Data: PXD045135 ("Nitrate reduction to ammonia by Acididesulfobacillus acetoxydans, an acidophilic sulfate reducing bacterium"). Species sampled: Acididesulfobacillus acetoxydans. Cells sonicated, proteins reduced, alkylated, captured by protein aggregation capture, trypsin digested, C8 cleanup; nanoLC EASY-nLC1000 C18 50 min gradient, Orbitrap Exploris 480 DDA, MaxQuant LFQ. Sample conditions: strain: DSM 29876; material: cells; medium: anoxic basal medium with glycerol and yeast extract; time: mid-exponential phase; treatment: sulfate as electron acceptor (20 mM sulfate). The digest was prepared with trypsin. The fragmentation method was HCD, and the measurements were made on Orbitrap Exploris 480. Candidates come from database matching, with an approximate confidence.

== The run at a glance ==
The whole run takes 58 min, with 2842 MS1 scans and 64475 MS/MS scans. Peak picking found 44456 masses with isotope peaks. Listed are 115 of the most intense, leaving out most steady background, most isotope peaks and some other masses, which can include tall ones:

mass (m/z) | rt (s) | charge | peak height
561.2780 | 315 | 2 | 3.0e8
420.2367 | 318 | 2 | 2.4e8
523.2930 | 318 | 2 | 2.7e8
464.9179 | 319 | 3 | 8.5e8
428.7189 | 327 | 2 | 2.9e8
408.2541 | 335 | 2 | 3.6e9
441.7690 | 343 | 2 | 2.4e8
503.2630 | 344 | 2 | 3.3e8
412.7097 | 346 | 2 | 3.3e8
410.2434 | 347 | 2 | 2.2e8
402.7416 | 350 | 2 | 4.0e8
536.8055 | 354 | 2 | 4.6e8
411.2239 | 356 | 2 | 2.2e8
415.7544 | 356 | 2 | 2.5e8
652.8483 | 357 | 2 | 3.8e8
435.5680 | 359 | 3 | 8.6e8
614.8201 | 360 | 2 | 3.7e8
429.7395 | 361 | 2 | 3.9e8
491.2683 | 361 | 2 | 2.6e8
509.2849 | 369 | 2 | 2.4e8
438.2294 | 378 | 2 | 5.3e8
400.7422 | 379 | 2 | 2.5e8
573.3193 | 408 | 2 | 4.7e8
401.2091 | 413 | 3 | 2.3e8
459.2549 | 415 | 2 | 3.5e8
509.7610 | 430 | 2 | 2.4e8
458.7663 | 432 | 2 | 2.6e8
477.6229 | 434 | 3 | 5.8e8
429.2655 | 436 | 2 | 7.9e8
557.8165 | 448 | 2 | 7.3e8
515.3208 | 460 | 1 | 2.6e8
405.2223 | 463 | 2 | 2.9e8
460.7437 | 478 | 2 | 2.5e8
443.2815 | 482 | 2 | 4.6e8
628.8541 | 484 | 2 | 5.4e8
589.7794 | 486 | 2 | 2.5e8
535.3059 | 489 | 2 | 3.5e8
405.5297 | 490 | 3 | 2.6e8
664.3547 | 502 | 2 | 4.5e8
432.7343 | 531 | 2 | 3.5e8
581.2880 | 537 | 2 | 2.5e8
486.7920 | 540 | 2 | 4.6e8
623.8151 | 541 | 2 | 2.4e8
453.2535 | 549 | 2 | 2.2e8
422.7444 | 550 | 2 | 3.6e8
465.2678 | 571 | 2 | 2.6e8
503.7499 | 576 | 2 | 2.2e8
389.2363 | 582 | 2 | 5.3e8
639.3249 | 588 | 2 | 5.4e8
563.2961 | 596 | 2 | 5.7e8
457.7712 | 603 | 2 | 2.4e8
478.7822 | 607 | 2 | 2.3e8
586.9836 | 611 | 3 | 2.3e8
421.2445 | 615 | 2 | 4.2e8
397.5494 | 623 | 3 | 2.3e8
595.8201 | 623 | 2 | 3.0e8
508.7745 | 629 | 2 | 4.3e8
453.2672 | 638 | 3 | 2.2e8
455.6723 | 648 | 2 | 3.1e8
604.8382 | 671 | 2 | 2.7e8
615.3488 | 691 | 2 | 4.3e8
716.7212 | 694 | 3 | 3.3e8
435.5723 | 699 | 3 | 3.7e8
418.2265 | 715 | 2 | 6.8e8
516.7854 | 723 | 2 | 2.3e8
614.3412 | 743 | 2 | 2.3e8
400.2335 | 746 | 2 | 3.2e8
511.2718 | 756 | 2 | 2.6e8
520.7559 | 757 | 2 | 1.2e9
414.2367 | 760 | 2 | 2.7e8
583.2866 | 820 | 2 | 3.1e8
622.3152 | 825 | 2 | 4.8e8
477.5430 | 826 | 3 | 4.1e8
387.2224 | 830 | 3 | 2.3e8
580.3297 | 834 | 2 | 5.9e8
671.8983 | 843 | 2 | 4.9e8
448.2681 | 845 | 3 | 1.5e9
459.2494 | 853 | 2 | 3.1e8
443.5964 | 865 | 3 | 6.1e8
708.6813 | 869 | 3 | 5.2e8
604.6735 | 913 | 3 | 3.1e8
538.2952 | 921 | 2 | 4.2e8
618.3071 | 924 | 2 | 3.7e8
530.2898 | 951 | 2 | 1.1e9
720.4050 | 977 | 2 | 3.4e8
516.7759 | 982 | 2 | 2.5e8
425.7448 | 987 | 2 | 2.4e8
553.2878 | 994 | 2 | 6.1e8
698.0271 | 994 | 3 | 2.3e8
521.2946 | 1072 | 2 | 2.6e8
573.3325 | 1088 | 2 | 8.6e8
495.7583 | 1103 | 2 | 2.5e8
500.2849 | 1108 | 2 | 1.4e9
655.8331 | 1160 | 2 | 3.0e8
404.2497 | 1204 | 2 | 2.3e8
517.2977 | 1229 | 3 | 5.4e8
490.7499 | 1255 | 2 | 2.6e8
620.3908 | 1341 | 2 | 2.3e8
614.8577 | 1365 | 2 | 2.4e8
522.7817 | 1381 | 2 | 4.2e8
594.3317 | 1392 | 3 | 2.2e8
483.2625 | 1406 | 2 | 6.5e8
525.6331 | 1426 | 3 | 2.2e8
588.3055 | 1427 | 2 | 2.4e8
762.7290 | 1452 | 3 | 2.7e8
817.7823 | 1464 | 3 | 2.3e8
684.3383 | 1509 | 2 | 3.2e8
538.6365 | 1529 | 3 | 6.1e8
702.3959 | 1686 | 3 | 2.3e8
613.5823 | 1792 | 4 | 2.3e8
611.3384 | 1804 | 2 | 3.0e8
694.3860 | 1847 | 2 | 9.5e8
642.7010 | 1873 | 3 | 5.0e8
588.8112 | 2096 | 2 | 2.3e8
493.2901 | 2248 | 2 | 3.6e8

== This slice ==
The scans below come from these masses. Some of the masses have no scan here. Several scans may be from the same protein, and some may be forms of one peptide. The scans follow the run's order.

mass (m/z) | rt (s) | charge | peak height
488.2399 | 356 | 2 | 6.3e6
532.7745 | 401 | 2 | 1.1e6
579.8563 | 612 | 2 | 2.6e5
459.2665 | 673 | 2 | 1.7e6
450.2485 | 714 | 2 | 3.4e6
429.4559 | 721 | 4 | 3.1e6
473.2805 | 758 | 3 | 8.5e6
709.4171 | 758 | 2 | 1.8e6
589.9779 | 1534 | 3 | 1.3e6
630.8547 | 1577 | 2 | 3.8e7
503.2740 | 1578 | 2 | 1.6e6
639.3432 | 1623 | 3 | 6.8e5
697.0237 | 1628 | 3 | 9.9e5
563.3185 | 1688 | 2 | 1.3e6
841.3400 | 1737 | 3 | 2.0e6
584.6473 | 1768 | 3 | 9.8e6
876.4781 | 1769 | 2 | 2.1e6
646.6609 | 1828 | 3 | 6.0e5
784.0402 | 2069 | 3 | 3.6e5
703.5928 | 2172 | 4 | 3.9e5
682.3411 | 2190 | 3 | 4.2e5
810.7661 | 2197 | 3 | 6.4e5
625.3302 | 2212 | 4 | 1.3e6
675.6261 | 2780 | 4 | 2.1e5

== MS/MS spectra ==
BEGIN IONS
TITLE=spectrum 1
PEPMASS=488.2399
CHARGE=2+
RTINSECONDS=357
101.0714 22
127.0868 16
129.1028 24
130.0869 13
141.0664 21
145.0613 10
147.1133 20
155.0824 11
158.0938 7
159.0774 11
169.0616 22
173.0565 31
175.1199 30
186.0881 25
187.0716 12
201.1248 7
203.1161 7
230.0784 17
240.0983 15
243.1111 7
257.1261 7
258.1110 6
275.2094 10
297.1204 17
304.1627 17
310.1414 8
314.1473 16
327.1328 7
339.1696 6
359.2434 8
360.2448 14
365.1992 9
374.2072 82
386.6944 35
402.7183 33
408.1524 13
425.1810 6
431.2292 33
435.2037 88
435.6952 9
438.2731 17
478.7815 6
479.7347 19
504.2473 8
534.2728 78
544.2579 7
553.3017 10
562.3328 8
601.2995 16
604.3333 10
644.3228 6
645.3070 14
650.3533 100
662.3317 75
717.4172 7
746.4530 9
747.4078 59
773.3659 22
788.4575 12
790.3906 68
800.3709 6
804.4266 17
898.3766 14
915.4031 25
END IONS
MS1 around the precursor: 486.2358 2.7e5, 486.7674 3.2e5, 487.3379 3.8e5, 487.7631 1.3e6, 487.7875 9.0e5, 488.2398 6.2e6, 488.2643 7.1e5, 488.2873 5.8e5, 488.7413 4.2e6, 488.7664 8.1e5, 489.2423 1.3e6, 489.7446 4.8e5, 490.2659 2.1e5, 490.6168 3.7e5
Hits:
1. ANQQVMER: 0.99
Source protein: Large ribosomal subunit assembly factor BipA (bipA, A0A8S0W8M9)
Peaks accounted for: y1 +R at 175.1199, y2 +E at 304.1627, y3 +M at 435.2037, y4 +V at 534.2728, y5 +Q at 662.3317, y6 +Q at 790.3906, b2 +AN at 186.0881, b3 +Q at 314.1473, y5-H2O at 644.3228, y5-NH3 at 645.3070, y6-NH3 at 773.3659, y6-H2O++ at 386.6944, b2-NH3 at 169.0616, b3-NH3 at 297.1204, b4-NH3 at 425.1810, a2 at 158.0938, immonium Q at 101.0714

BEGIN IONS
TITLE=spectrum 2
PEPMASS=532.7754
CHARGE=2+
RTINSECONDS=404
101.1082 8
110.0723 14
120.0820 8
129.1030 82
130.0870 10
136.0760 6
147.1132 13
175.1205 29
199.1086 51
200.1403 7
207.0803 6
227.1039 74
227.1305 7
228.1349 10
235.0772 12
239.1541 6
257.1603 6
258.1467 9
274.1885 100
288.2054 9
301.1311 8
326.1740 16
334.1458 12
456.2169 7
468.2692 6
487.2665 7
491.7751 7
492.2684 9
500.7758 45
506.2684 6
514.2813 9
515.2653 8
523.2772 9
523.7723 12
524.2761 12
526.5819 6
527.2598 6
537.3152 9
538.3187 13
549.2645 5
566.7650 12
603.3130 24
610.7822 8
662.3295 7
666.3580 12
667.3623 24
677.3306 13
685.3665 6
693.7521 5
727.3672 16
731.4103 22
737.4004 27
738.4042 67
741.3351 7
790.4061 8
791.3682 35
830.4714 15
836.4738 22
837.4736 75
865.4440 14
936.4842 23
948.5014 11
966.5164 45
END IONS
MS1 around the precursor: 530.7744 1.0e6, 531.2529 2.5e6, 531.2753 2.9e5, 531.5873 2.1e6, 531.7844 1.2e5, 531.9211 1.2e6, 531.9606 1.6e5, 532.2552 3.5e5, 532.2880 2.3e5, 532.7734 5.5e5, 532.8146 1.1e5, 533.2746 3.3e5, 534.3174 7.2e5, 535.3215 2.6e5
Hits:
1. M(+15.99)SVKDVDVR: 0.99
Source protein: Phosphoglycerate kinase (pgk, A0A8S0WDY2)
Peaks accounted for: y1 +R at 175.1205, y2 +V at 274.1885, y5 +DVD at 603.3130, y6 +K at 731.4103, y7 +V at 830.4714, b2 +M(+15.99)S at 235.0772, b3 +V at 334.1458, b7 at 791.3682, y2-NH3 at 257.1603, b7-CH4SO at 727.3672, a2 at 207.0803, precursor-CH4SO++ at 500.7758, precursor-H2O++ at 523.7723, immonium K at 101.1082, precursor-H2O++ M+1 at 524.2761

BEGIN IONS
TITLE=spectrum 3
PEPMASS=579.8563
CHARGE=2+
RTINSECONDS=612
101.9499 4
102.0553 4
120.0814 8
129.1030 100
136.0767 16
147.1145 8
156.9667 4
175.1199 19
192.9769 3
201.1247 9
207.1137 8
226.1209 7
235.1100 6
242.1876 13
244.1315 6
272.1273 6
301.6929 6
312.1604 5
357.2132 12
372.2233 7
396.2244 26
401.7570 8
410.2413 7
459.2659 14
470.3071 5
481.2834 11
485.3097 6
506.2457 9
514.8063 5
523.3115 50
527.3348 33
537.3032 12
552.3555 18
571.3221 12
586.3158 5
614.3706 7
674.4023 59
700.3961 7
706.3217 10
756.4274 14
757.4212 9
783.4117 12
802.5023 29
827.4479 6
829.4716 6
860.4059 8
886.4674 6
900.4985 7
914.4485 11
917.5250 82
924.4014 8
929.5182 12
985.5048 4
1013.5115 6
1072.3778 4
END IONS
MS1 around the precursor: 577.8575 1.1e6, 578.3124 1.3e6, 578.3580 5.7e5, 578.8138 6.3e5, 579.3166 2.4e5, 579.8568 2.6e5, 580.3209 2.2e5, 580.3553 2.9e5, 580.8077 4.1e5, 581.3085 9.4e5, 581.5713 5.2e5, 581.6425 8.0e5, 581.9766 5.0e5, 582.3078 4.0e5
Hits:
1. IKDKFGPVVR: 0.99
Source protein: Molybdopterin molybdenumtransferase (DEACI_2566, A0A8S0Y3B0)
Peaks accounted for: y1 +R at 175.1199, y4 +PVV at 470.3071, y5 +G at 527.3348, y6 +F at 674.4023, y7 +K at 802.5023, y7++ at 401.7570, y8 +D at 917.5250, y8++ at 459.2659, y9++ +K at 523.3115, b2 +IK at 242.1876, b3 +D at 357.2132, b4 +K at 485.3097, y8-NH3 at 900.4985, y9-NH3++ at 514.8063, b5-H2O at 614.3706, int KD at 244.1315, int KDK at 372.2233, immonium F at 120.0814

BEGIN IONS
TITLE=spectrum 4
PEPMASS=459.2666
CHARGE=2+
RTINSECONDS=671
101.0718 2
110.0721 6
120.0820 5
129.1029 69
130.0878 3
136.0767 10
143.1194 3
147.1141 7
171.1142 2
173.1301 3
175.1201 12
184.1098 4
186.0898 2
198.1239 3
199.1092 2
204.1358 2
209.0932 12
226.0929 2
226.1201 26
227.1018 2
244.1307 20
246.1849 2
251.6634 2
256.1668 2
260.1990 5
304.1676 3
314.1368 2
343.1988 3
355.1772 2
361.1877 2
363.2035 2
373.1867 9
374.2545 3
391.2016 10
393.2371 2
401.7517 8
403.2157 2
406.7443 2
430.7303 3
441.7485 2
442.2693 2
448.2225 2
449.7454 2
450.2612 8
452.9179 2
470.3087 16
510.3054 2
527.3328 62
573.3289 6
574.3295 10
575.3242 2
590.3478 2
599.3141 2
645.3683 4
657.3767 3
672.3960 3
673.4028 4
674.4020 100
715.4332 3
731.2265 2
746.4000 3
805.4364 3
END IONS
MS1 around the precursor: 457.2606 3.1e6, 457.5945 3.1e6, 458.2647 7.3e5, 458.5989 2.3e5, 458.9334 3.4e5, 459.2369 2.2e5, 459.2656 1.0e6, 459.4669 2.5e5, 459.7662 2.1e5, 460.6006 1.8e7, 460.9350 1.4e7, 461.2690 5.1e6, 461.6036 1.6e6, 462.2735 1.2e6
Compared with scan 3, the neutral mass is about 241.18 Da lighter. Recurring here: scan 3's y1, y4, y5, y6 and y7++. Moved by the same mass: scan 3's b4 to 244.1307 (b2 here).
Hits:
1. DKFGPVVR: 0.99
Source protein: Molybdopterin molybdenumtransferase (DEACI_2566, A0A8S0Y3B0)
Peaks accounted for: y1 +R at 175.1201, y4 +PVV at 470.3087, y5 +G at 527.3328, y6 +F at 674.4020, y7++ +K at 401.7517, b2 +DK at 244.1307, b3 +F at 391.2016, b4 +G at 448.2225, y5-NH3 at 510.3054, y6-NH3 at 657.3767, y7-NH3++ at 393.2371, b2-H2O at 226.1201, b2-NH3 at 227.1018, b3-H2O at 373.1867, a3 at 363.2035, precursor-H2O++ at 450.2612, immonium F at 120.0820

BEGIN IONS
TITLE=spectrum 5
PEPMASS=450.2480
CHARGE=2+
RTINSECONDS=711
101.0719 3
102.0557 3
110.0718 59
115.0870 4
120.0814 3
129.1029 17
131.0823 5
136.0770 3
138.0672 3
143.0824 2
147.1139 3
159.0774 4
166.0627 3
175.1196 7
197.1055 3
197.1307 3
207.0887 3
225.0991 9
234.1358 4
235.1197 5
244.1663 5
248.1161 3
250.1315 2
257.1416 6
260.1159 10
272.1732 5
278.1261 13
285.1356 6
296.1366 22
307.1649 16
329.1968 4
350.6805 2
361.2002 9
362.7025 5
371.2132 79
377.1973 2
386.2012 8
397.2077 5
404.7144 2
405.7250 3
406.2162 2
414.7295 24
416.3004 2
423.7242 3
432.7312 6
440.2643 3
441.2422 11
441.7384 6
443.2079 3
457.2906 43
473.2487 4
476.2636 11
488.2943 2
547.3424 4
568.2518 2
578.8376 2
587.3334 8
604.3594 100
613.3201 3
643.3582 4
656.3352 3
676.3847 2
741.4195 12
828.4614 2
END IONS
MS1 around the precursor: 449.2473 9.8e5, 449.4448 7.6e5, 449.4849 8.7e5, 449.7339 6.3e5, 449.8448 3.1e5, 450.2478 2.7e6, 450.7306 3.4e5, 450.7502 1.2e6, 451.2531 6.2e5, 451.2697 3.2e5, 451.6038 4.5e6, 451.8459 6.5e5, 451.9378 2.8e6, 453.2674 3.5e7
Hits:
1. ASHFGRPK: 0.99
Source protein: Phosphoglycerate kinase (pgk, A0A8S0WDY2)
Peaks accounted for: y1 +K at 147.1139, y2 +P at 244.1663, y4 +GR at 457.2906, y5 +F at 604.3594, y6 +H at 741.4195, y6++ at 371.2132, y7++ +S at 414.7295, b2 +AS at 159.0774, b3 +H at 296.1366, b4 +F at 443.2079, b6 +GR at 656.3352, b7++ +P at 377.1973, y1-H2O at 129.1029, y4-NH3 at 440.2643, y5-NH3 at 587.3334, y6-NH3++ at 362.7025, y7-H2O++ at 405.7250, y7-NH3++ at 406.2162, b3-H2O at 278.1261, a2 at 131.0823, precursor-H2O++ at 441.2422, precursor-NH3++ at 441.7384, int SH-CO at 197.1055, int SH-H2O at 207.0887, int SH at 225.0991, int HF-CO at 257.1416, int HF at 285.1356, int FGR at 361.2002, immonium H at 110.0718, immonium F at 120.0814

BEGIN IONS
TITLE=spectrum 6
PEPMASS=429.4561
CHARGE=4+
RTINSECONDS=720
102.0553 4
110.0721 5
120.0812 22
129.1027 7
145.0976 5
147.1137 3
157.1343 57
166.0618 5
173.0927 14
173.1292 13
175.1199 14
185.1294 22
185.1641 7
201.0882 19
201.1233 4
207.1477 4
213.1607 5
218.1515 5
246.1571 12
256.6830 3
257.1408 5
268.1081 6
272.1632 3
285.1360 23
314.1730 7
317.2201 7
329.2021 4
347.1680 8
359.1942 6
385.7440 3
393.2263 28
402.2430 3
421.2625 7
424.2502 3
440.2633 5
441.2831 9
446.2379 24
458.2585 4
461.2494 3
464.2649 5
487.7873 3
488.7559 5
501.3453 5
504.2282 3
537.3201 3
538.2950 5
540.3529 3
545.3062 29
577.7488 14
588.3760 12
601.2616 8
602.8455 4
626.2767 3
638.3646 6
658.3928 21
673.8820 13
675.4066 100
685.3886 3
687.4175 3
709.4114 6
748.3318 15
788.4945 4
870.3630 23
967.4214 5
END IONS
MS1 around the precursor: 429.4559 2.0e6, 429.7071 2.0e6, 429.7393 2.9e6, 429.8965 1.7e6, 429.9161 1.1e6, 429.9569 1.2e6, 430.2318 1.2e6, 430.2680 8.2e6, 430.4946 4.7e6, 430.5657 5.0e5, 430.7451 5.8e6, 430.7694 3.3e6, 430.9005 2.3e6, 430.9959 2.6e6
Hits:
1. FHPEEERNDPAFAR: 0.90
Source protein: Phosphoglycerate kinase (pgk, A0A8S0WDY2)
Peaks accounted for: y1 +R at 175.1199, y2 +A at 246.1571, y3 +F at 393.2263, y4 +A at 464.2649, b2 +FH at 285.1360, b9++ at 577.7488, b10++ +P at 626.2767, a2 at 257.1408, immonium E at 102.0553, immonium H at 110.0721, immonium F at 120.0812
Probable second peptide in the scan: ALSSAIVAK/2 at m/z 430.27, with y1 at 147.1137, b2 at 185.1294, y2 at 218.1515, b3 at 272.1632, y3 at 317.2201, b4 at 359.1942, y5 at 501.3453, y6 at 588.3760, y7 at 675.4066, y8 at 788.4945

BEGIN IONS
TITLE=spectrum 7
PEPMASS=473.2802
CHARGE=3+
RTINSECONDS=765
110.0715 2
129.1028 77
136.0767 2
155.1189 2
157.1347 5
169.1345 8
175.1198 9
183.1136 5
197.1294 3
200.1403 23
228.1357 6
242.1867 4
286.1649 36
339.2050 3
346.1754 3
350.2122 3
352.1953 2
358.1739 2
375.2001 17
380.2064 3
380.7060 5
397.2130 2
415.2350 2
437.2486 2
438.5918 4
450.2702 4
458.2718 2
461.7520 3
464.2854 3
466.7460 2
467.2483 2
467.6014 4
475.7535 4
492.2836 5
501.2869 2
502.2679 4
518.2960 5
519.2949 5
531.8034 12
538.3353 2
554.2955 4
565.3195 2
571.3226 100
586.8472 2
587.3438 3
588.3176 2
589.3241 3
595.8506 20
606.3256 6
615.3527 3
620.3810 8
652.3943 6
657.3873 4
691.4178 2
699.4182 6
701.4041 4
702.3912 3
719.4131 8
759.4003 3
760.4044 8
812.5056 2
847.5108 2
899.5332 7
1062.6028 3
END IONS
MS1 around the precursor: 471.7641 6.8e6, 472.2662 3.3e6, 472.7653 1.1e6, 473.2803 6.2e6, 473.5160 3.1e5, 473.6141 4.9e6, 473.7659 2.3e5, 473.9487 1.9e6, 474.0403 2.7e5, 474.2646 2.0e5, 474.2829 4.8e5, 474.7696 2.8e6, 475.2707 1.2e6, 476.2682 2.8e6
Hits:
1. NLKYSLKPVAER: 0.99
Source protein: Phosphoglycerate kinase (pgk, A0A8S0WDY2)
Peaks accounted for: y1 +R at 175.1198, y3 +AE at 375.2001, y5 +PV at 571.3226, y5++ at 286.1649, y6 +K at 699.4182, y6++ at 350.2122, y7 +L at 812.5056, y8 +S at 899.5332, y8++ at 450.2702, y9 +Y at 1062.6028, y9++ at 531.8034, y10++ +K at 595.8506, y11++ +L at 652.3943, b2 +NL at 228.1357, b4 +KY at 519.2949, b5 +S at 606.3256, b6 +L at 719.4131, b7 +K at 847.5108, y3-NH3 at 358.1739, y5-NH3 at 554.2955, y10-H2O++ at 586.8472, y10-NH3++ at 587.3438, b3-NH3 at 339.2050, b4-H2O at 501.2869, b4-NH3 at 502.2679, b5-H2O at 588.3176, b6-H2O at 701.4041, b6-NH3 at 702.3912, a2 at 200.1403, a6 at 691.4178, precursor-NH3+++ at 467.6014, int PV-CO at 169.1345, int PV at 197.1294, int LK at 242.1867, int PVAE at 397.2130, int LKYS at 492.2836, immonium Y at 136.0767

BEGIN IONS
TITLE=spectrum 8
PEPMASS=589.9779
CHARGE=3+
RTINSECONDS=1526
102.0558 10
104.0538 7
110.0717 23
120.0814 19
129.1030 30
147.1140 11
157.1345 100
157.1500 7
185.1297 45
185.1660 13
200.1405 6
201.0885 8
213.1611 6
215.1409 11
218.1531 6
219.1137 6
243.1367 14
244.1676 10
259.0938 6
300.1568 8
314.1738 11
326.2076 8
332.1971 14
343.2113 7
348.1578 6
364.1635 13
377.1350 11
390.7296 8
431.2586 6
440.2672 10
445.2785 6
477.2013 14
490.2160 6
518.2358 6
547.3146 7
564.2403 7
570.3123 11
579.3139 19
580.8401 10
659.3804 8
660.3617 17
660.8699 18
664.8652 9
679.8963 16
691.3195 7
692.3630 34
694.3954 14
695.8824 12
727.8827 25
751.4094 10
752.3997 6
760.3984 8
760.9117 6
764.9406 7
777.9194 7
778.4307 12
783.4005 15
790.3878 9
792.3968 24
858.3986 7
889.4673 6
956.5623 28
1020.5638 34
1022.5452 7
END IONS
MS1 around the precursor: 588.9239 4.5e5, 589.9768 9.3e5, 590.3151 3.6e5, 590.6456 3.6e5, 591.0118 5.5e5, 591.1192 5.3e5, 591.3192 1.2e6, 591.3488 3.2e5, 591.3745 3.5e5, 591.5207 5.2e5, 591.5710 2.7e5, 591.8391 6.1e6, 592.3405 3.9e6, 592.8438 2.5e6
Hits:
1. ALEAPEHPFM(+15.99)AIIGGAK: 0.99
Source protein: Phosphoglycerate kinase (pgk, A0A8S0WDY2)
Peaks accounted for: y1 +K at 147.1140, y2 +A at 218.1531, y4 +GG at 332.1971, y5 +I at 445.2785, y10 at 1020.5638, y11++ +H at 579.3139, y13++ +PE at 692.3630, y14++ +A at 727.8827, y15++ +E at 792.3968, b2 +AL at 185.1297, b3 +E at 314.1738, y1-H2O at 129.1030, y2-H2O at 200.1405, y10-CH4SO at 956.5623, y11-CH4SO++ at 547.3146, y13-CH4SO++ at 660.3617, y14-CH4SO++ at 695.8824, y15-H2O++ at 783.4005, a2 at 157.1345, int EA at 201.0885, int LE-CO at 215.1409, int LE at 243.1367, int PEH at 364.1635, immonium E at 102.0558, immonium M at 104.0538, immonium H at 110.0717, immonium F at 120.0814

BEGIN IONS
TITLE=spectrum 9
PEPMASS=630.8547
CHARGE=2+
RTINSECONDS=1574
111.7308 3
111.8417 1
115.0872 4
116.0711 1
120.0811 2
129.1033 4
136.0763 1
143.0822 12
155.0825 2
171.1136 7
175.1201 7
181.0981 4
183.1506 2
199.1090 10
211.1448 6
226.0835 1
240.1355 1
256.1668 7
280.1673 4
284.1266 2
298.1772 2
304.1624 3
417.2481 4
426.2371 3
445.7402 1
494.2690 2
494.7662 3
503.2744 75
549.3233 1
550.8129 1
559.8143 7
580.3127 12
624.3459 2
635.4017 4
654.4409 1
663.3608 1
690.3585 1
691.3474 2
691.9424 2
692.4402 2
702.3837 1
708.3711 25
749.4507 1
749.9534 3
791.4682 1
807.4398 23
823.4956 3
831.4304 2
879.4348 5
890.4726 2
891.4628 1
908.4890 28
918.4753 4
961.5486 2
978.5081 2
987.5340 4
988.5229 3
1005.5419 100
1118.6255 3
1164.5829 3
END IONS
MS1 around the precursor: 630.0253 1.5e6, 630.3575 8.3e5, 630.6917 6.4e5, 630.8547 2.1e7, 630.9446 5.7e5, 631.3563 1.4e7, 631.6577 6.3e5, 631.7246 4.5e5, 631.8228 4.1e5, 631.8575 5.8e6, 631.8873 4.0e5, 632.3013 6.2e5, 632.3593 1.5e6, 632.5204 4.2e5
Hits:
1. AALPTVQYLER: 0.99
Source protein: Phosphoglycerate kinase (pgk, A0A8S0WDY2)
Peaks accounted for: y1 +R at 175.1201, y2 +E at 304.1624, y3 +L at 417.2481, y4 +Y at 580.3127, y5 +Q at 708.3711, y6 +V at 807.4398, y7 +T at 908.4890, y8 +P at 1005.5419, y8++ at 503.2744, y9 +L at 1118.6255, y9++ at 559.8143, b2 +AA at 143.0822, b3 +L at 256.1668, y5-H2O at 690.3585, y5-NH3 at 691.3474, y7-H2O at 890.4726, y7-NH3 at 891.4628, y7-H2O++ at 445.7402, y8-H2O at 987.5340, y8-NH3 at 988.5229, y8-H2O++ at 494.2690, y8-NH3++ at 494.7662, y9-H2O++ at 550.8129, a2 at 115.0872, int PT-CO at 171.1136, int PT-H2O at 181.0981, int LP-CO at 183.1506, int PT at 199.1090, int LP at 211.1448, int PTV-H2O at 280.1673, int PTV at 298.1772, int PTVQ at 426.2371, int PTVQYL at 702.3837, immonium Y at 136.0763

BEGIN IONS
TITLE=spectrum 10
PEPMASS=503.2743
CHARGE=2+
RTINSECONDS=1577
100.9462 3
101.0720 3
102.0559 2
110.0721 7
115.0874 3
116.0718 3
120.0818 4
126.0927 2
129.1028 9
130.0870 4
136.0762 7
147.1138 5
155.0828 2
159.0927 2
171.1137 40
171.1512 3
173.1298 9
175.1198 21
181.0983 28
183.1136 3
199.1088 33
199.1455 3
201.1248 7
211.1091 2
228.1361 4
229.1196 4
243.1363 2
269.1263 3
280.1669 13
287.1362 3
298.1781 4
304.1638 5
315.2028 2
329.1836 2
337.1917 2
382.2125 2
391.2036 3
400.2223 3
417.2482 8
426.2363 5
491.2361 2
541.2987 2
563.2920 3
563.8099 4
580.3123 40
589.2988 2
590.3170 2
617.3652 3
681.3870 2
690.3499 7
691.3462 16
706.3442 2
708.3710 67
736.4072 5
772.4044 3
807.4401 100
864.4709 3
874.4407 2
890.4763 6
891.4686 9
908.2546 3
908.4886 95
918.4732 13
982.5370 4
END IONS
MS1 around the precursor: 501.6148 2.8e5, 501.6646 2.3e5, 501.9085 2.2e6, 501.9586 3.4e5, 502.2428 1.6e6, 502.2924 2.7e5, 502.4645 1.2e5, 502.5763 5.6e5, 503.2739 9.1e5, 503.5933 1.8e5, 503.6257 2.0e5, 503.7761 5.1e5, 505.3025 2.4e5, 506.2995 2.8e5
Relative to scan 9, this peptide measures about 255.16 Da lighter. The two peak together, so the shorter may have broken off the longer in the ion source. Shared peaks include scan 9's y1, y2, y3, y4, y5, y6 and y7.
Hits:
1. PTVQYLER: 0.99
Source protein: Phosphoglycerate kinase (pgk, A0A8S0WDY2)
Peaks accounted for: y1 +R at 175.1198, y2 +E at 304.1638, y3 +L at 417.2482, y4 +Y at 580.3123, y5 +Q at 708.3710, y6 +V at 807.4401, y7 +T at 908.4886, b2 +PT at 199.1088, b3 +V at 298.1781, b4 +Q at 426.2363, b5 +Y at 589.2988, y2-NH3 at 287.1362, y3-NH3 at 400.2223, y5-NH3 at 691.3462, y7-H2O at 890.4763, y7-NH3 at 891.4686, b2-H2O at 181.0983, b3-H2O at 280.1669, a2 at 171.1137, int TV-CO at 173.1298, int TV-H2O at 183.1136, int TV at 201.1248, int VQ at 228.1361, int LE at 243.1363, int TVQ at 329.1836, immonium Q at 101.0720, immonium E at 102.0559, immonium Y at 136.0762

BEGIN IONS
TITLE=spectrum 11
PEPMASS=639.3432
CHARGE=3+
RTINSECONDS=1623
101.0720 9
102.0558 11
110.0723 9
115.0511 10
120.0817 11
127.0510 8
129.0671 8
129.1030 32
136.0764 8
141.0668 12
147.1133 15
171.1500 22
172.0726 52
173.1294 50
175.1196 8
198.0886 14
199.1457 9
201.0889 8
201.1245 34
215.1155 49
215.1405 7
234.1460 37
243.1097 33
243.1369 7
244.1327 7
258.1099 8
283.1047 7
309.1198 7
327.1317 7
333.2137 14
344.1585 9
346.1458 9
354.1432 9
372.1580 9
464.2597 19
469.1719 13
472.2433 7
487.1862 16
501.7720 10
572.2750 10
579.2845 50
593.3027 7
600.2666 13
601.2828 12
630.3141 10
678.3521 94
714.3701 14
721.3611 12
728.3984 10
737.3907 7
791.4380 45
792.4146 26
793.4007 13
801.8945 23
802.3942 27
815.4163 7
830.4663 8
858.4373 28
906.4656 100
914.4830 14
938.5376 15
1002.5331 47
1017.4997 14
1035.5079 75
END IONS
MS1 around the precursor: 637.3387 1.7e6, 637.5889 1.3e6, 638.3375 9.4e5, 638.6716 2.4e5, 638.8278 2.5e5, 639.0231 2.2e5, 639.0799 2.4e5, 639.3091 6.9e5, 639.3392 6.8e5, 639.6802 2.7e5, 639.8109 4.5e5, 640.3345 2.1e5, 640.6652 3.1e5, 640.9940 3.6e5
Hits:
1. SLLEEDKVPLAQDLM(+15.99)AK: 0.99
Source protein: Phosphoglycerate kinase (pgk, A0A8S0WDY2)
Peaks accounted for: y1 +K at 147.1133, y5 at 593.3027, y6 +Q at 721.3611, y9 +PLA at 1002.5331, y9++ at 501.7720, y13++ at 737.3907, y14++ +E at 801.8945, y15++ +L at 858.4373, b2 +SL at 201.1245, b7 at 815.4163, b8 +V at 914.4830, y1-H2O at 129.1030, y7-CH4SO at 728.3984, y9-CH4SO at 938.5376, y14-NH3++ at 793.4007, y16-NH3++ at 906.4656, a2 at 173.1294, int EDKV at 472.2433, immonium Q at 101.0720, immonium E at 102.0558, y14++ M+1 at 802.3942
Probable second peptide in the scan: GGGAEDIVDMVSK/2 at m/z 639.31, with b2 at 115.0511, b3 at 172.0726, y2 at 234.1460, b4 at 243.1097, y3 at 333.2137, y5 at 579.2845, b7 at 600.2666, y6 at 678.3521, y7 at 791.4380, y9 at 1035.5079

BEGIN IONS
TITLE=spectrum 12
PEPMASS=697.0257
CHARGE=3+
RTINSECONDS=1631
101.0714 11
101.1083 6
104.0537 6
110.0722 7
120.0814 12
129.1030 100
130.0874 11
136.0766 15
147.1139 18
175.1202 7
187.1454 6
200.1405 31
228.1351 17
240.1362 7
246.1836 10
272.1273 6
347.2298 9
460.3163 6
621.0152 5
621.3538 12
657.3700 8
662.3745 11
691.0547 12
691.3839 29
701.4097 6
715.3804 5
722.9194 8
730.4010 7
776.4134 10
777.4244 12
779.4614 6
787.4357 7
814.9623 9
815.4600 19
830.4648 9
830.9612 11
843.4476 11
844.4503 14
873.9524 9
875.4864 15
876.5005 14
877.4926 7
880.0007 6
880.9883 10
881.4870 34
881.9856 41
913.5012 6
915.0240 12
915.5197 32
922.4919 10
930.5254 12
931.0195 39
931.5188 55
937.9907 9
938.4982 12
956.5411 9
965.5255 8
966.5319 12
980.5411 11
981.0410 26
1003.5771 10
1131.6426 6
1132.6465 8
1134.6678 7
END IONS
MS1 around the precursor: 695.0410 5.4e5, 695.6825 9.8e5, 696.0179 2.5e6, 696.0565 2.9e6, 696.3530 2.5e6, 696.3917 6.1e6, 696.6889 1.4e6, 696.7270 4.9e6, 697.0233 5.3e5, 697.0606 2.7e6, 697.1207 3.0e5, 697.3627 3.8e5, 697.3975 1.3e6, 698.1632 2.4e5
Hits:
1. RVGFLQFMKGSQDYGEVK: 0.55
Source protein: Cob(I)yrinic acid a,c-diamide adenosyltransferase (DEACI_1920, A0A8S0XBI1), if the peptide is right
Peaks accounted for: y1 +K at 147.1139, y2 +V at 246.1836, b6 at 701.4097, y1-H2O at 129.1030, y1-NH3 at 130.0874, b7-H2O at 830.4648, immonium Q at 101.0714, immonium K at 101.1083, immonium M at 104.0537, immonium F at 120.0814, immonium Y at 136.0766

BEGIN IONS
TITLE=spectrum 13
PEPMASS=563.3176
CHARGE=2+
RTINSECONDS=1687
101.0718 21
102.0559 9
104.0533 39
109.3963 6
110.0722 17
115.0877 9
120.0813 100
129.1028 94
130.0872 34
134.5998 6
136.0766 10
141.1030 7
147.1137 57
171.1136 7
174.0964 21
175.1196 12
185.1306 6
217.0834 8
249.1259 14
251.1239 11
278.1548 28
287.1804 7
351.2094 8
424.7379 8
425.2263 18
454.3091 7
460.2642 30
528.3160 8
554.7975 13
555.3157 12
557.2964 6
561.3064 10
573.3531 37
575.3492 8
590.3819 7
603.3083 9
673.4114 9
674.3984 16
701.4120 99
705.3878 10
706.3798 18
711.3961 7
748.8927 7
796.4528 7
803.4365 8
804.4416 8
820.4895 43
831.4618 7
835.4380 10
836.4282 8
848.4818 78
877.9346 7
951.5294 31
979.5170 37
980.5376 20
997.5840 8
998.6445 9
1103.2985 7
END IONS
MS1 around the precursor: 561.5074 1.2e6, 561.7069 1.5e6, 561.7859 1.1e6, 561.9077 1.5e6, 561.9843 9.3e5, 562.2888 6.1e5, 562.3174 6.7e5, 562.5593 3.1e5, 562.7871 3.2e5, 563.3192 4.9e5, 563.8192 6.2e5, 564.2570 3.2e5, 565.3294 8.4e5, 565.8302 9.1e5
Hits:
1. RVGFLQFMK: 0.99
Source protein: Cob(I)yrinic acid a,c-diamide adenosyltransferase (DEACI_1920, A0A8S0XBI1)
Peaks accounted for: y1 +K at 147.1137, y2 +M at 278.1548, y3 +F at 425.2263, b4 at 460.2642, b5 +L at 573.3531, b5++ at 287.1804, b6 +Q at 701.4120, b6++ at 351.2094, b7 +F at 848.4818, b8 +M at 979.5170, y1-H2O at 129.1028, y1-NH3 at 130.0872, b7-NH3 at 831.4618, a7 at 820.4895, a8 at 951.5294, immonium Q at 101.0718, immonium M at 104.0533, immonium F at 120.0813

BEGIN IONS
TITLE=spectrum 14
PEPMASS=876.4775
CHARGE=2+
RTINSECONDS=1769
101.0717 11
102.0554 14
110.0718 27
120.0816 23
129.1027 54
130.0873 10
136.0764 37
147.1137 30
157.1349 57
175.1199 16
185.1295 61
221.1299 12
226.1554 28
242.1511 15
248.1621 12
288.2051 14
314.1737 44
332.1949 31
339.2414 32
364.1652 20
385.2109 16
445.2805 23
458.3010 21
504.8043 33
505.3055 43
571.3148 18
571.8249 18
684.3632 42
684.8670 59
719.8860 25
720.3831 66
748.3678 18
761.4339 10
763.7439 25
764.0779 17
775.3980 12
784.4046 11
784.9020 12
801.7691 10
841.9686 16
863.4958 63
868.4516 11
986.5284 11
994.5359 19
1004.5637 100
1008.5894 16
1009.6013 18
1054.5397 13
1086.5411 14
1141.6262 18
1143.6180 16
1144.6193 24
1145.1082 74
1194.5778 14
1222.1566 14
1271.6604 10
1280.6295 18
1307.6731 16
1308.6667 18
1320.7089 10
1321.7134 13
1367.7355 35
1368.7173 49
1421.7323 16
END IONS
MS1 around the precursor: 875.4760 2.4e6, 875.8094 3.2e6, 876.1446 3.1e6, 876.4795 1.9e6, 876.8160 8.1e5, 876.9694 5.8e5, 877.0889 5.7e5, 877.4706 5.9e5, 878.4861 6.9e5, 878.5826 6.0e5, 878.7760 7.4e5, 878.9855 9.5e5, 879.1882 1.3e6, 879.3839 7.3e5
Relative to scan 8, the neutral mass is about 15.97 Da lighter. Shared peaks include scan 8's b2, b3, y1, y4 and y5. Moved by the same mass, divided by the ion's charge: scan 8's y11++ to 571.3148, y13++ to 684.3632, y14++ to 719.8860, y15++ to 784.4046.
Hits:
1. ALEAPEHPFMAIIGGAK: 0.90
Source protein: Phosphoglycerate kinase (pgk, A0A8S0WDY2)
Peaks accounted for: y1 +K at 147.1137, y4 +GGA at 332.1949, y5 +I at 445.2805, y10 at 1004.5637, y11 +H at 1141.6262, y11++ at 571.3148, y13 +PE at 1367.7355, y13++ at 684.3632, y14++ +A at 719.8860, y15++ +E at 784.4046, b2 +AL at 185.1295, b3 +E at 314.1737, b4 +A at 385.2109, b7 +PEH at 748.3678, b11 at 1194.5778, y1-H2O at 129.1027, y1-NH3 at 130.0873, y14-NH3 at 1421.7323, y15-H2O++ at 775.3980, a2 at 157.1349, int PEH at 364.1652, immonium E at 102.0554, immonium H at 110.0718, immonium F at 120.0816, y13++ M+1 at 684.8670, y15++ M+1 at 784.9020

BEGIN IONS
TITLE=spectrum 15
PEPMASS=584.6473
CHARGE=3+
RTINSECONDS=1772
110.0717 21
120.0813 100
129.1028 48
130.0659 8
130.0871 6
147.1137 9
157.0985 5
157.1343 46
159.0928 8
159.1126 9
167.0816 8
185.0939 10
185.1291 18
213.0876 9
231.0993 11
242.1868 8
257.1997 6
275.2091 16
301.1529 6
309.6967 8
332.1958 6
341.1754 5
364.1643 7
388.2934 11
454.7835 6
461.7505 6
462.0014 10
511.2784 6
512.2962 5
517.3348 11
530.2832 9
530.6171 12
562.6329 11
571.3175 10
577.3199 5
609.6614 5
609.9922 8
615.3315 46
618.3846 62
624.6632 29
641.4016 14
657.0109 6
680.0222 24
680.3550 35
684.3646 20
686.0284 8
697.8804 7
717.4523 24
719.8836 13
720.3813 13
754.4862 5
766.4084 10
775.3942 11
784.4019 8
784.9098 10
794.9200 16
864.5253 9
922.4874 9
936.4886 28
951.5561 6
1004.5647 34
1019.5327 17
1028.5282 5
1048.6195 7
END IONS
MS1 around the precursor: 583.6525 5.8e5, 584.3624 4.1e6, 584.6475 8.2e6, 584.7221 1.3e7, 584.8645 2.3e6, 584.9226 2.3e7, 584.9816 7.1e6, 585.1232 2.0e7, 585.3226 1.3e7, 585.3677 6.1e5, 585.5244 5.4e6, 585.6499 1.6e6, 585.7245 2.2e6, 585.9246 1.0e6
The same neutral mass as scan 14, in a different charge state and at about the same time. Shared peaks include scan 14's b2, y1, y4, y10, y11++, y13++, y14++ and y15++.
Hits:
1. ALEAPEHPFMAIIGGAK: 0.90
Source protein: Phosphoglycerate kinase (pgk, A0A8S0WDY2)
Peaks accounted for: y1 +K at 147.1137, y4 +GGA at 332.1958, y10 at 1004.5647, y11++ +H at 571.3175, y13++ +PE at 684.3646, y14++ +A at 719.8836, y15++ +E at 784.4019, b2 +AL at 185.1291, y1-H2O at 129.1028, y1-NH3 at 130.0871, y15-H2O++ at 775.3942, a2 at 157.1343, int PEH at 364.1643, immonium H at 110.0717, immonium F at 120.0813, y14++ M+1 at 720.3813, y15++ M+1 at 784.9098

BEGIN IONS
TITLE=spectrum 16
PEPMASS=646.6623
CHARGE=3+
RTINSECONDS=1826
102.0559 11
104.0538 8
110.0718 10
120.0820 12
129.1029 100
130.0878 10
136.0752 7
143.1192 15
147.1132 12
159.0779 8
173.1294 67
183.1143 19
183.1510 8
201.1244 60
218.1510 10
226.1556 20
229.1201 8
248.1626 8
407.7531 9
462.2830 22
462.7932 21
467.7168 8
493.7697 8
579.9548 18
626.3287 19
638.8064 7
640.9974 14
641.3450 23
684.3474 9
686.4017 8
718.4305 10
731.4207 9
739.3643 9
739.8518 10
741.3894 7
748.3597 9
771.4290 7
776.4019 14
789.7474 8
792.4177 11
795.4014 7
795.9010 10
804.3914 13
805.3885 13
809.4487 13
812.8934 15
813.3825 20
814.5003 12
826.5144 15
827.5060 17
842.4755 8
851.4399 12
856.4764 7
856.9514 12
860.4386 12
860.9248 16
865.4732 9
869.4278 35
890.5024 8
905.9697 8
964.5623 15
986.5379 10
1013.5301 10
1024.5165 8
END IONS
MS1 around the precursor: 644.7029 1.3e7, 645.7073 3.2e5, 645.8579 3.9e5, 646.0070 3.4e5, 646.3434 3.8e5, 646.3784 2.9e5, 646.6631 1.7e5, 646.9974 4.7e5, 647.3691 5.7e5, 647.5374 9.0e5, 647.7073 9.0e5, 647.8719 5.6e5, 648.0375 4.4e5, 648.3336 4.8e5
Compared with scan 11, this peptide measures about 21.96 Da heavier. The peaks in common include scan 11's b2 and y1. Shifted by that mass, divided by the ion's charge: scan 11's y13++ to 748.3597, y15++ to 869.4278.
Hits:
1. SLLEEDKVPLAQDLMAK, carrying a calcium ion in place of two protons (+37.947 Da) at an undetermined site: 0.90
Source protein: Phosphoglycerate kinase (pgk, A0A8S0WDY2)
Peaks accounted for: y1 +K at 147.1132, y2 +A at 218.1510, y4 +LM at 462.2830, y7 +AQD at 776.4019, y9 +PL at 986.5379, y9++ at 493.7697, y13++ at 748.3597, y14++ +E at 812.8934, y15++ +L at 869.4278, y15+++ at 579.9548, b2 +SL at 201.1244, b14++ at 795.4014, b15++ +M at 860.9248, y1-H2O at 129.1029, y1-NH3 at 130.0878, y13-H2O++ at 739.3643, y13-NH3++ at 739.8518, b2-H2O at 183.1143, b8-H2O++ at 467.7168, a2 at 173.1294, immonium E at 102.0559, immonium M at 104.0538, b14++ M+1 at 795.9010

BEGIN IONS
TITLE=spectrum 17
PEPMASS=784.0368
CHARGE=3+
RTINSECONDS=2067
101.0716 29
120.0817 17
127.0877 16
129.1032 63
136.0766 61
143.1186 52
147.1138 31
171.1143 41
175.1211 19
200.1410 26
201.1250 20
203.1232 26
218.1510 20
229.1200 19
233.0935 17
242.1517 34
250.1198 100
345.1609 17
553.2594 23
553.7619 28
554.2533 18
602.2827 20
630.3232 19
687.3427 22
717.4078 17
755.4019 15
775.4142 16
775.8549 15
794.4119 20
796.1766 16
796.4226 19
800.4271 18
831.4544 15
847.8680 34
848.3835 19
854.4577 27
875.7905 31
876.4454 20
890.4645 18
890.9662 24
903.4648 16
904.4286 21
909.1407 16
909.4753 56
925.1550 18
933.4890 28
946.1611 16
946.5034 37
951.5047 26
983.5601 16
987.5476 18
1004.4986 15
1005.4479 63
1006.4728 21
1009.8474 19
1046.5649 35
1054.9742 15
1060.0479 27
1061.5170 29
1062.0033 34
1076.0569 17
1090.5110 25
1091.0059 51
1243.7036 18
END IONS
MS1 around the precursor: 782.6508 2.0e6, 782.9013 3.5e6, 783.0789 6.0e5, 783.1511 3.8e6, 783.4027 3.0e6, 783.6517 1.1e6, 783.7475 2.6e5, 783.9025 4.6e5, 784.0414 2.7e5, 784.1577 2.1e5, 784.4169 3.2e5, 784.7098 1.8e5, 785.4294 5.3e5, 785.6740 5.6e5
Hits:
1. AVAVSDIPAEEMALDIGPASAER and a calcium ion in place of two protons (+37.947 Da), position not fixed by the fragments: 0.40
Source protein: Phosphoglycerate kinase (pgk, A0A8S0WDY2), if the peptide is right
Peaks accounted for: y1 +R at 175.1211, y6 at 630.3232, y7 +G at 687.3427, y8 +I at 800.4271, y16++ at 847.8680, y17++ +I at 904.4286, y19++ +SD at 1005.4479, y20++ +V at 1054.9742, y21++ +A at 1090.5110, b2 +AV at 171.1143, b3 +A at 242.1517, a2 at 143.1186, y21++ M+1 at 1091.0059

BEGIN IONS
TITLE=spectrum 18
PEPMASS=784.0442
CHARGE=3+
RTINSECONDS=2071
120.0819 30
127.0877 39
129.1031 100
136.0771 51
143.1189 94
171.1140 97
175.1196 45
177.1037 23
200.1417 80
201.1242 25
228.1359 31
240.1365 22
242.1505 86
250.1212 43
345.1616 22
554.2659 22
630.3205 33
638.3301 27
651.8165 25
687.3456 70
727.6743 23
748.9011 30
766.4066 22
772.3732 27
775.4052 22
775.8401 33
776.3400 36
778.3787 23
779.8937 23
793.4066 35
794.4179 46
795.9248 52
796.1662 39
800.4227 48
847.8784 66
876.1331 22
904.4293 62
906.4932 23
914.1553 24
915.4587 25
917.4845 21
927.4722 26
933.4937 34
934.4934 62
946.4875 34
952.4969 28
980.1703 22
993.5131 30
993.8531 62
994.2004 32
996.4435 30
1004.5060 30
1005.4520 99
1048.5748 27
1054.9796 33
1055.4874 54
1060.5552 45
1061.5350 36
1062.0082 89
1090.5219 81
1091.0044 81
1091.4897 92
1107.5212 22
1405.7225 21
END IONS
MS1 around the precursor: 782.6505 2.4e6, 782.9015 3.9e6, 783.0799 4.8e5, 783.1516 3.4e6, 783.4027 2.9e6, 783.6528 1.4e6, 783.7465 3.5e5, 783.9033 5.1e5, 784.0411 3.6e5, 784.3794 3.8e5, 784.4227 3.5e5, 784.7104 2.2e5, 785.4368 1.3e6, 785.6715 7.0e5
Hits:
1. AVAVSDIPAEEMALDIGPASAER with a potassium ion in place of a proton (+37.956 Da) (unlocalised): 0.40
Source protein: Phosphoglycerate kinase (pgk, A0A8S0WDY2), if the peptide is right
Peaks accounted for: y1 +R at 175.1196, y6 at 630.3205, y7 +G at 687.3456, y8 +I at 800.4227, y9 +D at 915.4587, y16++ at 847.8784, y17++ +I at 904.4293, y19++ +SD at 1005.4520, y20++ +V at 1054.9796, y21++ +A at 1090.5219, b2 +AV at 171.1140, b3 +A at 242.1505, y19-H2O++ at 996.4435, a2 at 143.1189, y20++ M+1 at 1055.4874

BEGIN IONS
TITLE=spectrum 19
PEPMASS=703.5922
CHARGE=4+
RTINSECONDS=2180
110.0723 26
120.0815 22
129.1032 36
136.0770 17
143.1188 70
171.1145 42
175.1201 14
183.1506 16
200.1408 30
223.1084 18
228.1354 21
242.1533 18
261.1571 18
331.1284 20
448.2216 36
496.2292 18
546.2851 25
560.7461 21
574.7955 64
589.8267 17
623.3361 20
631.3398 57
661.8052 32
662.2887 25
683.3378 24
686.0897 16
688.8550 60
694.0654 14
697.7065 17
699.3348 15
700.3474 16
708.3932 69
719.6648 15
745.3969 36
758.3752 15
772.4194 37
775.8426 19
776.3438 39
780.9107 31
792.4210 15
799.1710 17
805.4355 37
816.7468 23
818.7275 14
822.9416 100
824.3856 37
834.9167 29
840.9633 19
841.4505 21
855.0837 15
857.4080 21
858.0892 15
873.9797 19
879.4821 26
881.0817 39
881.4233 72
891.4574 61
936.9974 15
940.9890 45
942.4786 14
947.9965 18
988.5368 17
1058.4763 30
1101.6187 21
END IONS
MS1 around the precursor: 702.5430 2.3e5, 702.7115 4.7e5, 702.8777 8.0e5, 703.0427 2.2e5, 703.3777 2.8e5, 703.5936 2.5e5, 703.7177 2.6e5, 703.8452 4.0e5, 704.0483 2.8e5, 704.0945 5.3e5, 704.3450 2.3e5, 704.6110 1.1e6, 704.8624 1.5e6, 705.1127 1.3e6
Hits:
1. AVAVSDIPAEEMALDIGPASAERFASR with a calcium ion in place of two protons (+37.947 Da); the site is not settled: 0.40
Source protein: Phosphoglycerate kinase (pgk, A0A8S0WDY2), if the peptide is right
Peaks accounted for: y1 +R at 175.1201, y10++ at 546.2851, y11++ +G at 574.7955, y12++ +I at 631.3398, y13++ +D at 688.8550, y14++ +L at 745.3969, y15++ +A at 780.9107, y23+++ at 824.3856, y24+++ +V at 857.4080, y25+++ +A at 881.0817, b2 +AV at 171.1145, b3 +A at 242.1533, a2 at 143.1188, precursor-NH3++++ at 699.3348, immonium F at 120.0815, y25+++ M+1 at 881.4233

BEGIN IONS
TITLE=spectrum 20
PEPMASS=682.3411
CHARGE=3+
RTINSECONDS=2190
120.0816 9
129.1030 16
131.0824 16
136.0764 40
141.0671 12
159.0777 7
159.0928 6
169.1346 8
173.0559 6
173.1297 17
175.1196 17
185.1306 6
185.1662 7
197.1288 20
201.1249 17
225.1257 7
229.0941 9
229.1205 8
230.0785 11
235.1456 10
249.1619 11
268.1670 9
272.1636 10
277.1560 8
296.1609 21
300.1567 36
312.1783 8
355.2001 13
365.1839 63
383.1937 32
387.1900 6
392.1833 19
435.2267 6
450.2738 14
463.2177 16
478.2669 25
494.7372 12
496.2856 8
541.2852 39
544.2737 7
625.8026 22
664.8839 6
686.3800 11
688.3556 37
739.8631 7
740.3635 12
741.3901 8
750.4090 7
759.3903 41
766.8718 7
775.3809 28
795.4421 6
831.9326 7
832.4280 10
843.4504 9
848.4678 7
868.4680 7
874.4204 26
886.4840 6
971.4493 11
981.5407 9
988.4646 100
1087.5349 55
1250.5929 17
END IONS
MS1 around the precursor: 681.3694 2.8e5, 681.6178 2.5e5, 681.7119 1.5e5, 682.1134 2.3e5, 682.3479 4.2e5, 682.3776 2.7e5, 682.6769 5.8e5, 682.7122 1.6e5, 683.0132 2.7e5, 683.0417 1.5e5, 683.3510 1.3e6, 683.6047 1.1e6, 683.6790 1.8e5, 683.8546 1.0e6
Hits:
1. (-18.01)-ELASLADLYVNDAFGTAHR: 0.75
Source protein: Phosphoglycerate kinase (pgk, A0A8S0WDY2), if the peptide is right
Peaks accounted for: y1 +R at 175.1196, y2 +H at 312.1783, y5 +GTA at 541.2852, y6 +F at 688.3556, y7 +A at 759.3903, y8 +D at 874.4204, y9 +N at 988.4646, y9++ at 494.7372, y10 +V at 1087.5349, y10++ at 544.2737, y11 +Y at 1250.5929, y11++ at 625.8026, y13++ +DL at 739.8631, y14++ +A at 775.3809, b2 +(-18.01)-EL at 225.1257, b3 +A at 296.1609, b4 +S at 383.1937, b5 +L at 496.2856, y7-H2O at 741.3901, y9-NH3 at 971.4493, y14-NH3++ at 766.8718, b4-H2O at 365.1839, b5-H2O at 478.2669, a2 at 197.1288, a3 at 268.1670, a4 at 355.2001, int AS-CO at 131.0824, int AS-H2O at 141.0671, int AS at 159.0777, int SL-CO at 173.1297, int LA at 185.1306, int SL at 201.1249, int DL at 229.1205, int ND at 230.0785, int LY-CO at 249.1619, int LAS at 272.1636, int LY at 277.1560, int LAD at 300.1567, int SLAD at 387.1900, int DLY at 392.1833, int ADLY at 463.2177, immonium F at 120.0816, immonium Y at 136.0764, y13++ M+1 at 740.3635

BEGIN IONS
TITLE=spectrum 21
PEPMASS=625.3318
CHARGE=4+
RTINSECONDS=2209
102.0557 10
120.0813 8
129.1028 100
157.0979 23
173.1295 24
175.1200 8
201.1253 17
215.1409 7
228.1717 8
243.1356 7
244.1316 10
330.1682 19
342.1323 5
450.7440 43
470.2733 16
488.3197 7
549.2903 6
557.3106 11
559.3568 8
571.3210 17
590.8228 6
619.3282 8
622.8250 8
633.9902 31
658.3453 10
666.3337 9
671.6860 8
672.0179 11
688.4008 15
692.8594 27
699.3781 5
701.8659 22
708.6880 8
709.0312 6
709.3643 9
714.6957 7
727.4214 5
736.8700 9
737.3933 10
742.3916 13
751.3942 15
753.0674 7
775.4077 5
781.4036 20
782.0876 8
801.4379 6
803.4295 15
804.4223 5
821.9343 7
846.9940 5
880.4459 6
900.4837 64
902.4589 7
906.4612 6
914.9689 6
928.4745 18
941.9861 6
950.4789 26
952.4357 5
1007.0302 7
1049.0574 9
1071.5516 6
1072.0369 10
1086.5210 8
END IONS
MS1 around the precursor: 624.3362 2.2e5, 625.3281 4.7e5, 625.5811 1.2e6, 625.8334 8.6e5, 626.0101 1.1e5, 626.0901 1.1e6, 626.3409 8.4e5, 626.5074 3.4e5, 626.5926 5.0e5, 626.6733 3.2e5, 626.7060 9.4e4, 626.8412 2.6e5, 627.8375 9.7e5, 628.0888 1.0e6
Hits:
1. GVSLELPTDVVVAPGLGEGVTPTPR, carrying a potassium ion in place of a proton (+37.956 Da) at an undetermined site: 0.40
Source protein: Phosphoglycerate kinase (pgk, A0A8S0WDY2), if the peptide is right
Peaks accounted for: y1 +R at 175.1200, y4 +PTP at 470.2733, y5 +T at 571.3210, y7 +GV at 727.4214, y12++ at 590.8228, y19++ at 950.4789, y20++ +L at 1007.0302, y21++ +E at 1071.5516, b2 +GV at 157.0979, b3 +S at 244.1316, a2 at 129.1028, int SLE at 330.1682, immonium E at 102.0557

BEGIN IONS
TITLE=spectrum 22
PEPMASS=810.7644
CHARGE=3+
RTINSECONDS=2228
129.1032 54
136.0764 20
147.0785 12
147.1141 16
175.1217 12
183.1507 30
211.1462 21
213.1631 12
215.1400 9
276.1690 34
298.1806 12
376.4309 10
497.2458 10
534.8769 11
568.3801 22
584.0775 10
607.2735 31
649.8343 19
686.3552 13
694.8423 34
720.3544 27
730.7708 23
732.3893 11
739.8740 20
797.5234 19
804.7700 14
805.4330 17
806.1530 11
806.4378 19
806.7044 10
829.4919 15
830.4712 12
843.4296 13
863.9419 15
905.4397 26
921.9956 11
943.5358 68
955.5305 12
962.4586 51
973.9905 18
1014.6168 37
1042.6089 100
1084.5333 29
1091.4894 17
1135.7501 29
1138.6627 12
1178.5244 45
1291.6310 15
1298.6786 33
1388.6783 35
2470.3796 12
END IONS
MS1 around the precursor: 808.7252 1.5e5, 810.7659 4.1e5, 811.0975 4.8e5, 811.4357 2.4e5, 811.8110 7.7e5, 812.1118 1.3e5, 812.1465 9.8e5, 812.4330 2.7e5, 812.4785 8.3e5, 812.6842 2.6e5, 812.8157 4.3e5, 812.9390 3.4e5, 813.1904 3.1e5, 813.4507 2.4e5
Hits:
1. VLVRVDFNVPLSEGGQITDDTR: 0.99
Source protein: Phosphoglycerate kinase (pgk, A0A8S0WDY2)
Peaks accounted for: y1 +R at 175.1217, y2 +T at 276.1690, y5 +TDD at 607.2735, y6 +I at 720.3544, y8 +GQ at 905.4397, y9 +G at 962.4586, y10 +E at 1091.4894, y11 +S at 1178.5244, y12 +L at 1291.6310, y13 +P at 1388.6783, y13++ at 694.8423, b2 +VL at 213.1631, b7 at 829.4919, b8 +N at 943.5358, b9 +V at 1042.6089, a9 at 1014.6168, precursor-H2O+++ at 804.7700, int PL-CO at 183.1507, int PL at 211.1462, int IT at 215.1400, int PLS at 298.1806

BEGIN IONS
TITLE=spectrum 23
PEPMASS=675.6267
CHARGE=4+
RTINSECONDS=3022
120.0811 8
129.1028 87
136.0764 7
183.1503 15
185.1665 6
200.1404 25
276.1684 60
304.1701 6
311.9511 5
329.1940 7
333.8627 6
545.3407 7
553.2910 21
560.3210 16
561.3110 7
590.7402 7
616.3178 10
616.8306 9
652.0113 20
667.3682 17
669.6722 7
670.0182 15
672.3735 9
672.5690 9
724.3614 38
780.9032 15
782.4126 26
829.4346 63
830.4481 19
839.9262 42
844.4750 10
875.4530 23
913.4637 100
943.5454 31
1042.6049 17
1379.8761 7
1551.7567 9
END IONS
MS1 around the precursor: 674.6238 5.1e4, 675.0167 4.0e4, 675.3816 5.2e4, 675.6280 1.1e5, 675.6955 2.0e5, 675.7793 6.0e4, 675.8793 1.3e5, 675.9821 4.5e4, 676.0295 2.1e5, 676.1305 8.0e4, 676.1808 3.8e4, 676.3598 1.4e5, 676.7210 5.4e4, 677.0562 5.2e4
Against scan 22, the neutral mass is about 269.21 Da heavier. Shared peaks include scan 22's b8 and b9. Shifted by that mass, divided by the ion's charge: that scan's y13++ to 829.4346 (y15++ here).
Hits:
1. VLVRVDFNVPLSEGGQITDDTRIR: 0.60
Source protein: Phosphoglycerate kinase (pgk, A0A8S0WDY2), if the peptide is right
Peaks accounted for: y11++ at 616.3178, y13++ +SE at 724.3614, y14++ +L at 780.9032, y15++ +P at 829.4346, y15+++ at 553.2910, b8 at 943.5454, b9 +V at 1042.6049, a2 at 185.1665, immonium F at 120.0811

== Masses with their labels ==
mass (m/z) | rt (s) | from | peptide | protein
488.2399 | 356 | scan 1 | ANQQVMER | bipA
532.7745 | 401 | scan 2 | M(+15.99)SVKDVDVR | pgk
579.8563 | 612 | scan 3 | IKDKFGPVVR | Molybdopterin molybdenumtransferase (A0A8S0Y3B0)
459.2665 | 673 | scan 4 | DKFGPVVR | Molybdopterin molybdenumtransferase (A0A8S0Y3B0)
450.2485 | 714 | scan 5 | ASHFGRPK | pgk
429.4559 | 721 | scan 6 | FHPEEERNDPAFAR | pgk
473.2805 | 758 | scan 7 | NLKYSLKPVAER | pgk
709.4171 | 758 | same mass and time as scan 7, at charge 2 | NLKYSLKPVAER | pgk
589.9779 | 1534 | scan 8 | ALEAPEHPFM(+15.99)AIIGGAK | pgk
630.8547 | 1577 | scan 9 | AALPTVQYLER | pgk
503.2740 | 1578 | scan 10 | PTVQYLER | pgk
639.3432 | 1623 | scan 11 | SLLEEDKVPLAQDLM(+15.99)AK | pgk
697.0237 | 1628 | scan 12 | RVGFLQFMKGSQDYGEVK (uncertain) | Cob(I)yrinic acid a,c-diamide adenosyltransferase (A0A8S0XBI1), if the peptide is right
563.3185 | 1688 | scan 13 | RVGFLQFMK | Cob(I)yrinic acid a,c-diamide adenosyltransferase (A0A8S0XBI1)
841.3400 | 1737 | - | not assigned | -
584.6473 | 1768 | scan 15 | ALEAPEHPFMAIIGGAK | pgk
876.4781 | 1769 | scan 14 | ALEAPEHPFMAIIGGAK | pgk
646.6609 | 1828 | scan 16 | SLLEEDKVPLAQDLMAK with a calcium ion in place of two protons (+37.947 Da); the site is not settled | pgk
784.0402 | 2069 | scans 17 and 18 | AVAVSDIPAEEMALDIGPASAER plus a potassium ion in place of a proton (+37.956 Da), site not determined (only a guess) | pgk, if the peptide is right
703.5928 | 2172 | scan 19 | AVAVSDIPAEEMALDIGPASAERFASR and a calcium ion in place of two protons (+37.947 Da), position not fixed by the fragments (only a guess) | pgk, if the peptide is right
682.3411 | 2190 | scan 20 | (-18.01)-ELASLADLYVNDAFGTAHR (uncertain) | pgk, if the peptide is right
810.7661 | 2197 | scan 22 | VLVRVDFNVPLSEGGQITDDTR | pgk
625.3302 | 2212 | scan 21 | GVSLELPTDVVVAPGLGEGVTPTPR with a potassium ion in place of a proton (+37.956 Da); the site is not settled (only a guess) | pgk, if the peptide is right
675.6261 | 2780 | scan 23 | VLVRVDFNVPLSEGGQITDDTRIR (uncertain) | pgk, if the peptide is right

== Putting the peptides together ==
- Scans 2, 5, 6, 7, 8, 9, 10, 11, 14, 15, 16 and 22: 9 peptides of Phosphoglycerate kinase (pgk, A0A8S0WDY2). These scans cover residues 4-12, 16-37, 40-50, 58-65, 69-80, 120-133, 182-198 and 237-253 of its 397 residues. Scans 17, 18, 19, 20, 21 and 23 may belong here too.
- Scans 3 and 4: 2 peptides of Molybdopterin molybdenumtransferase (DEACI_2566, A0A8S0Y3B0). These scans cover residues 188-197 of its 340 residues.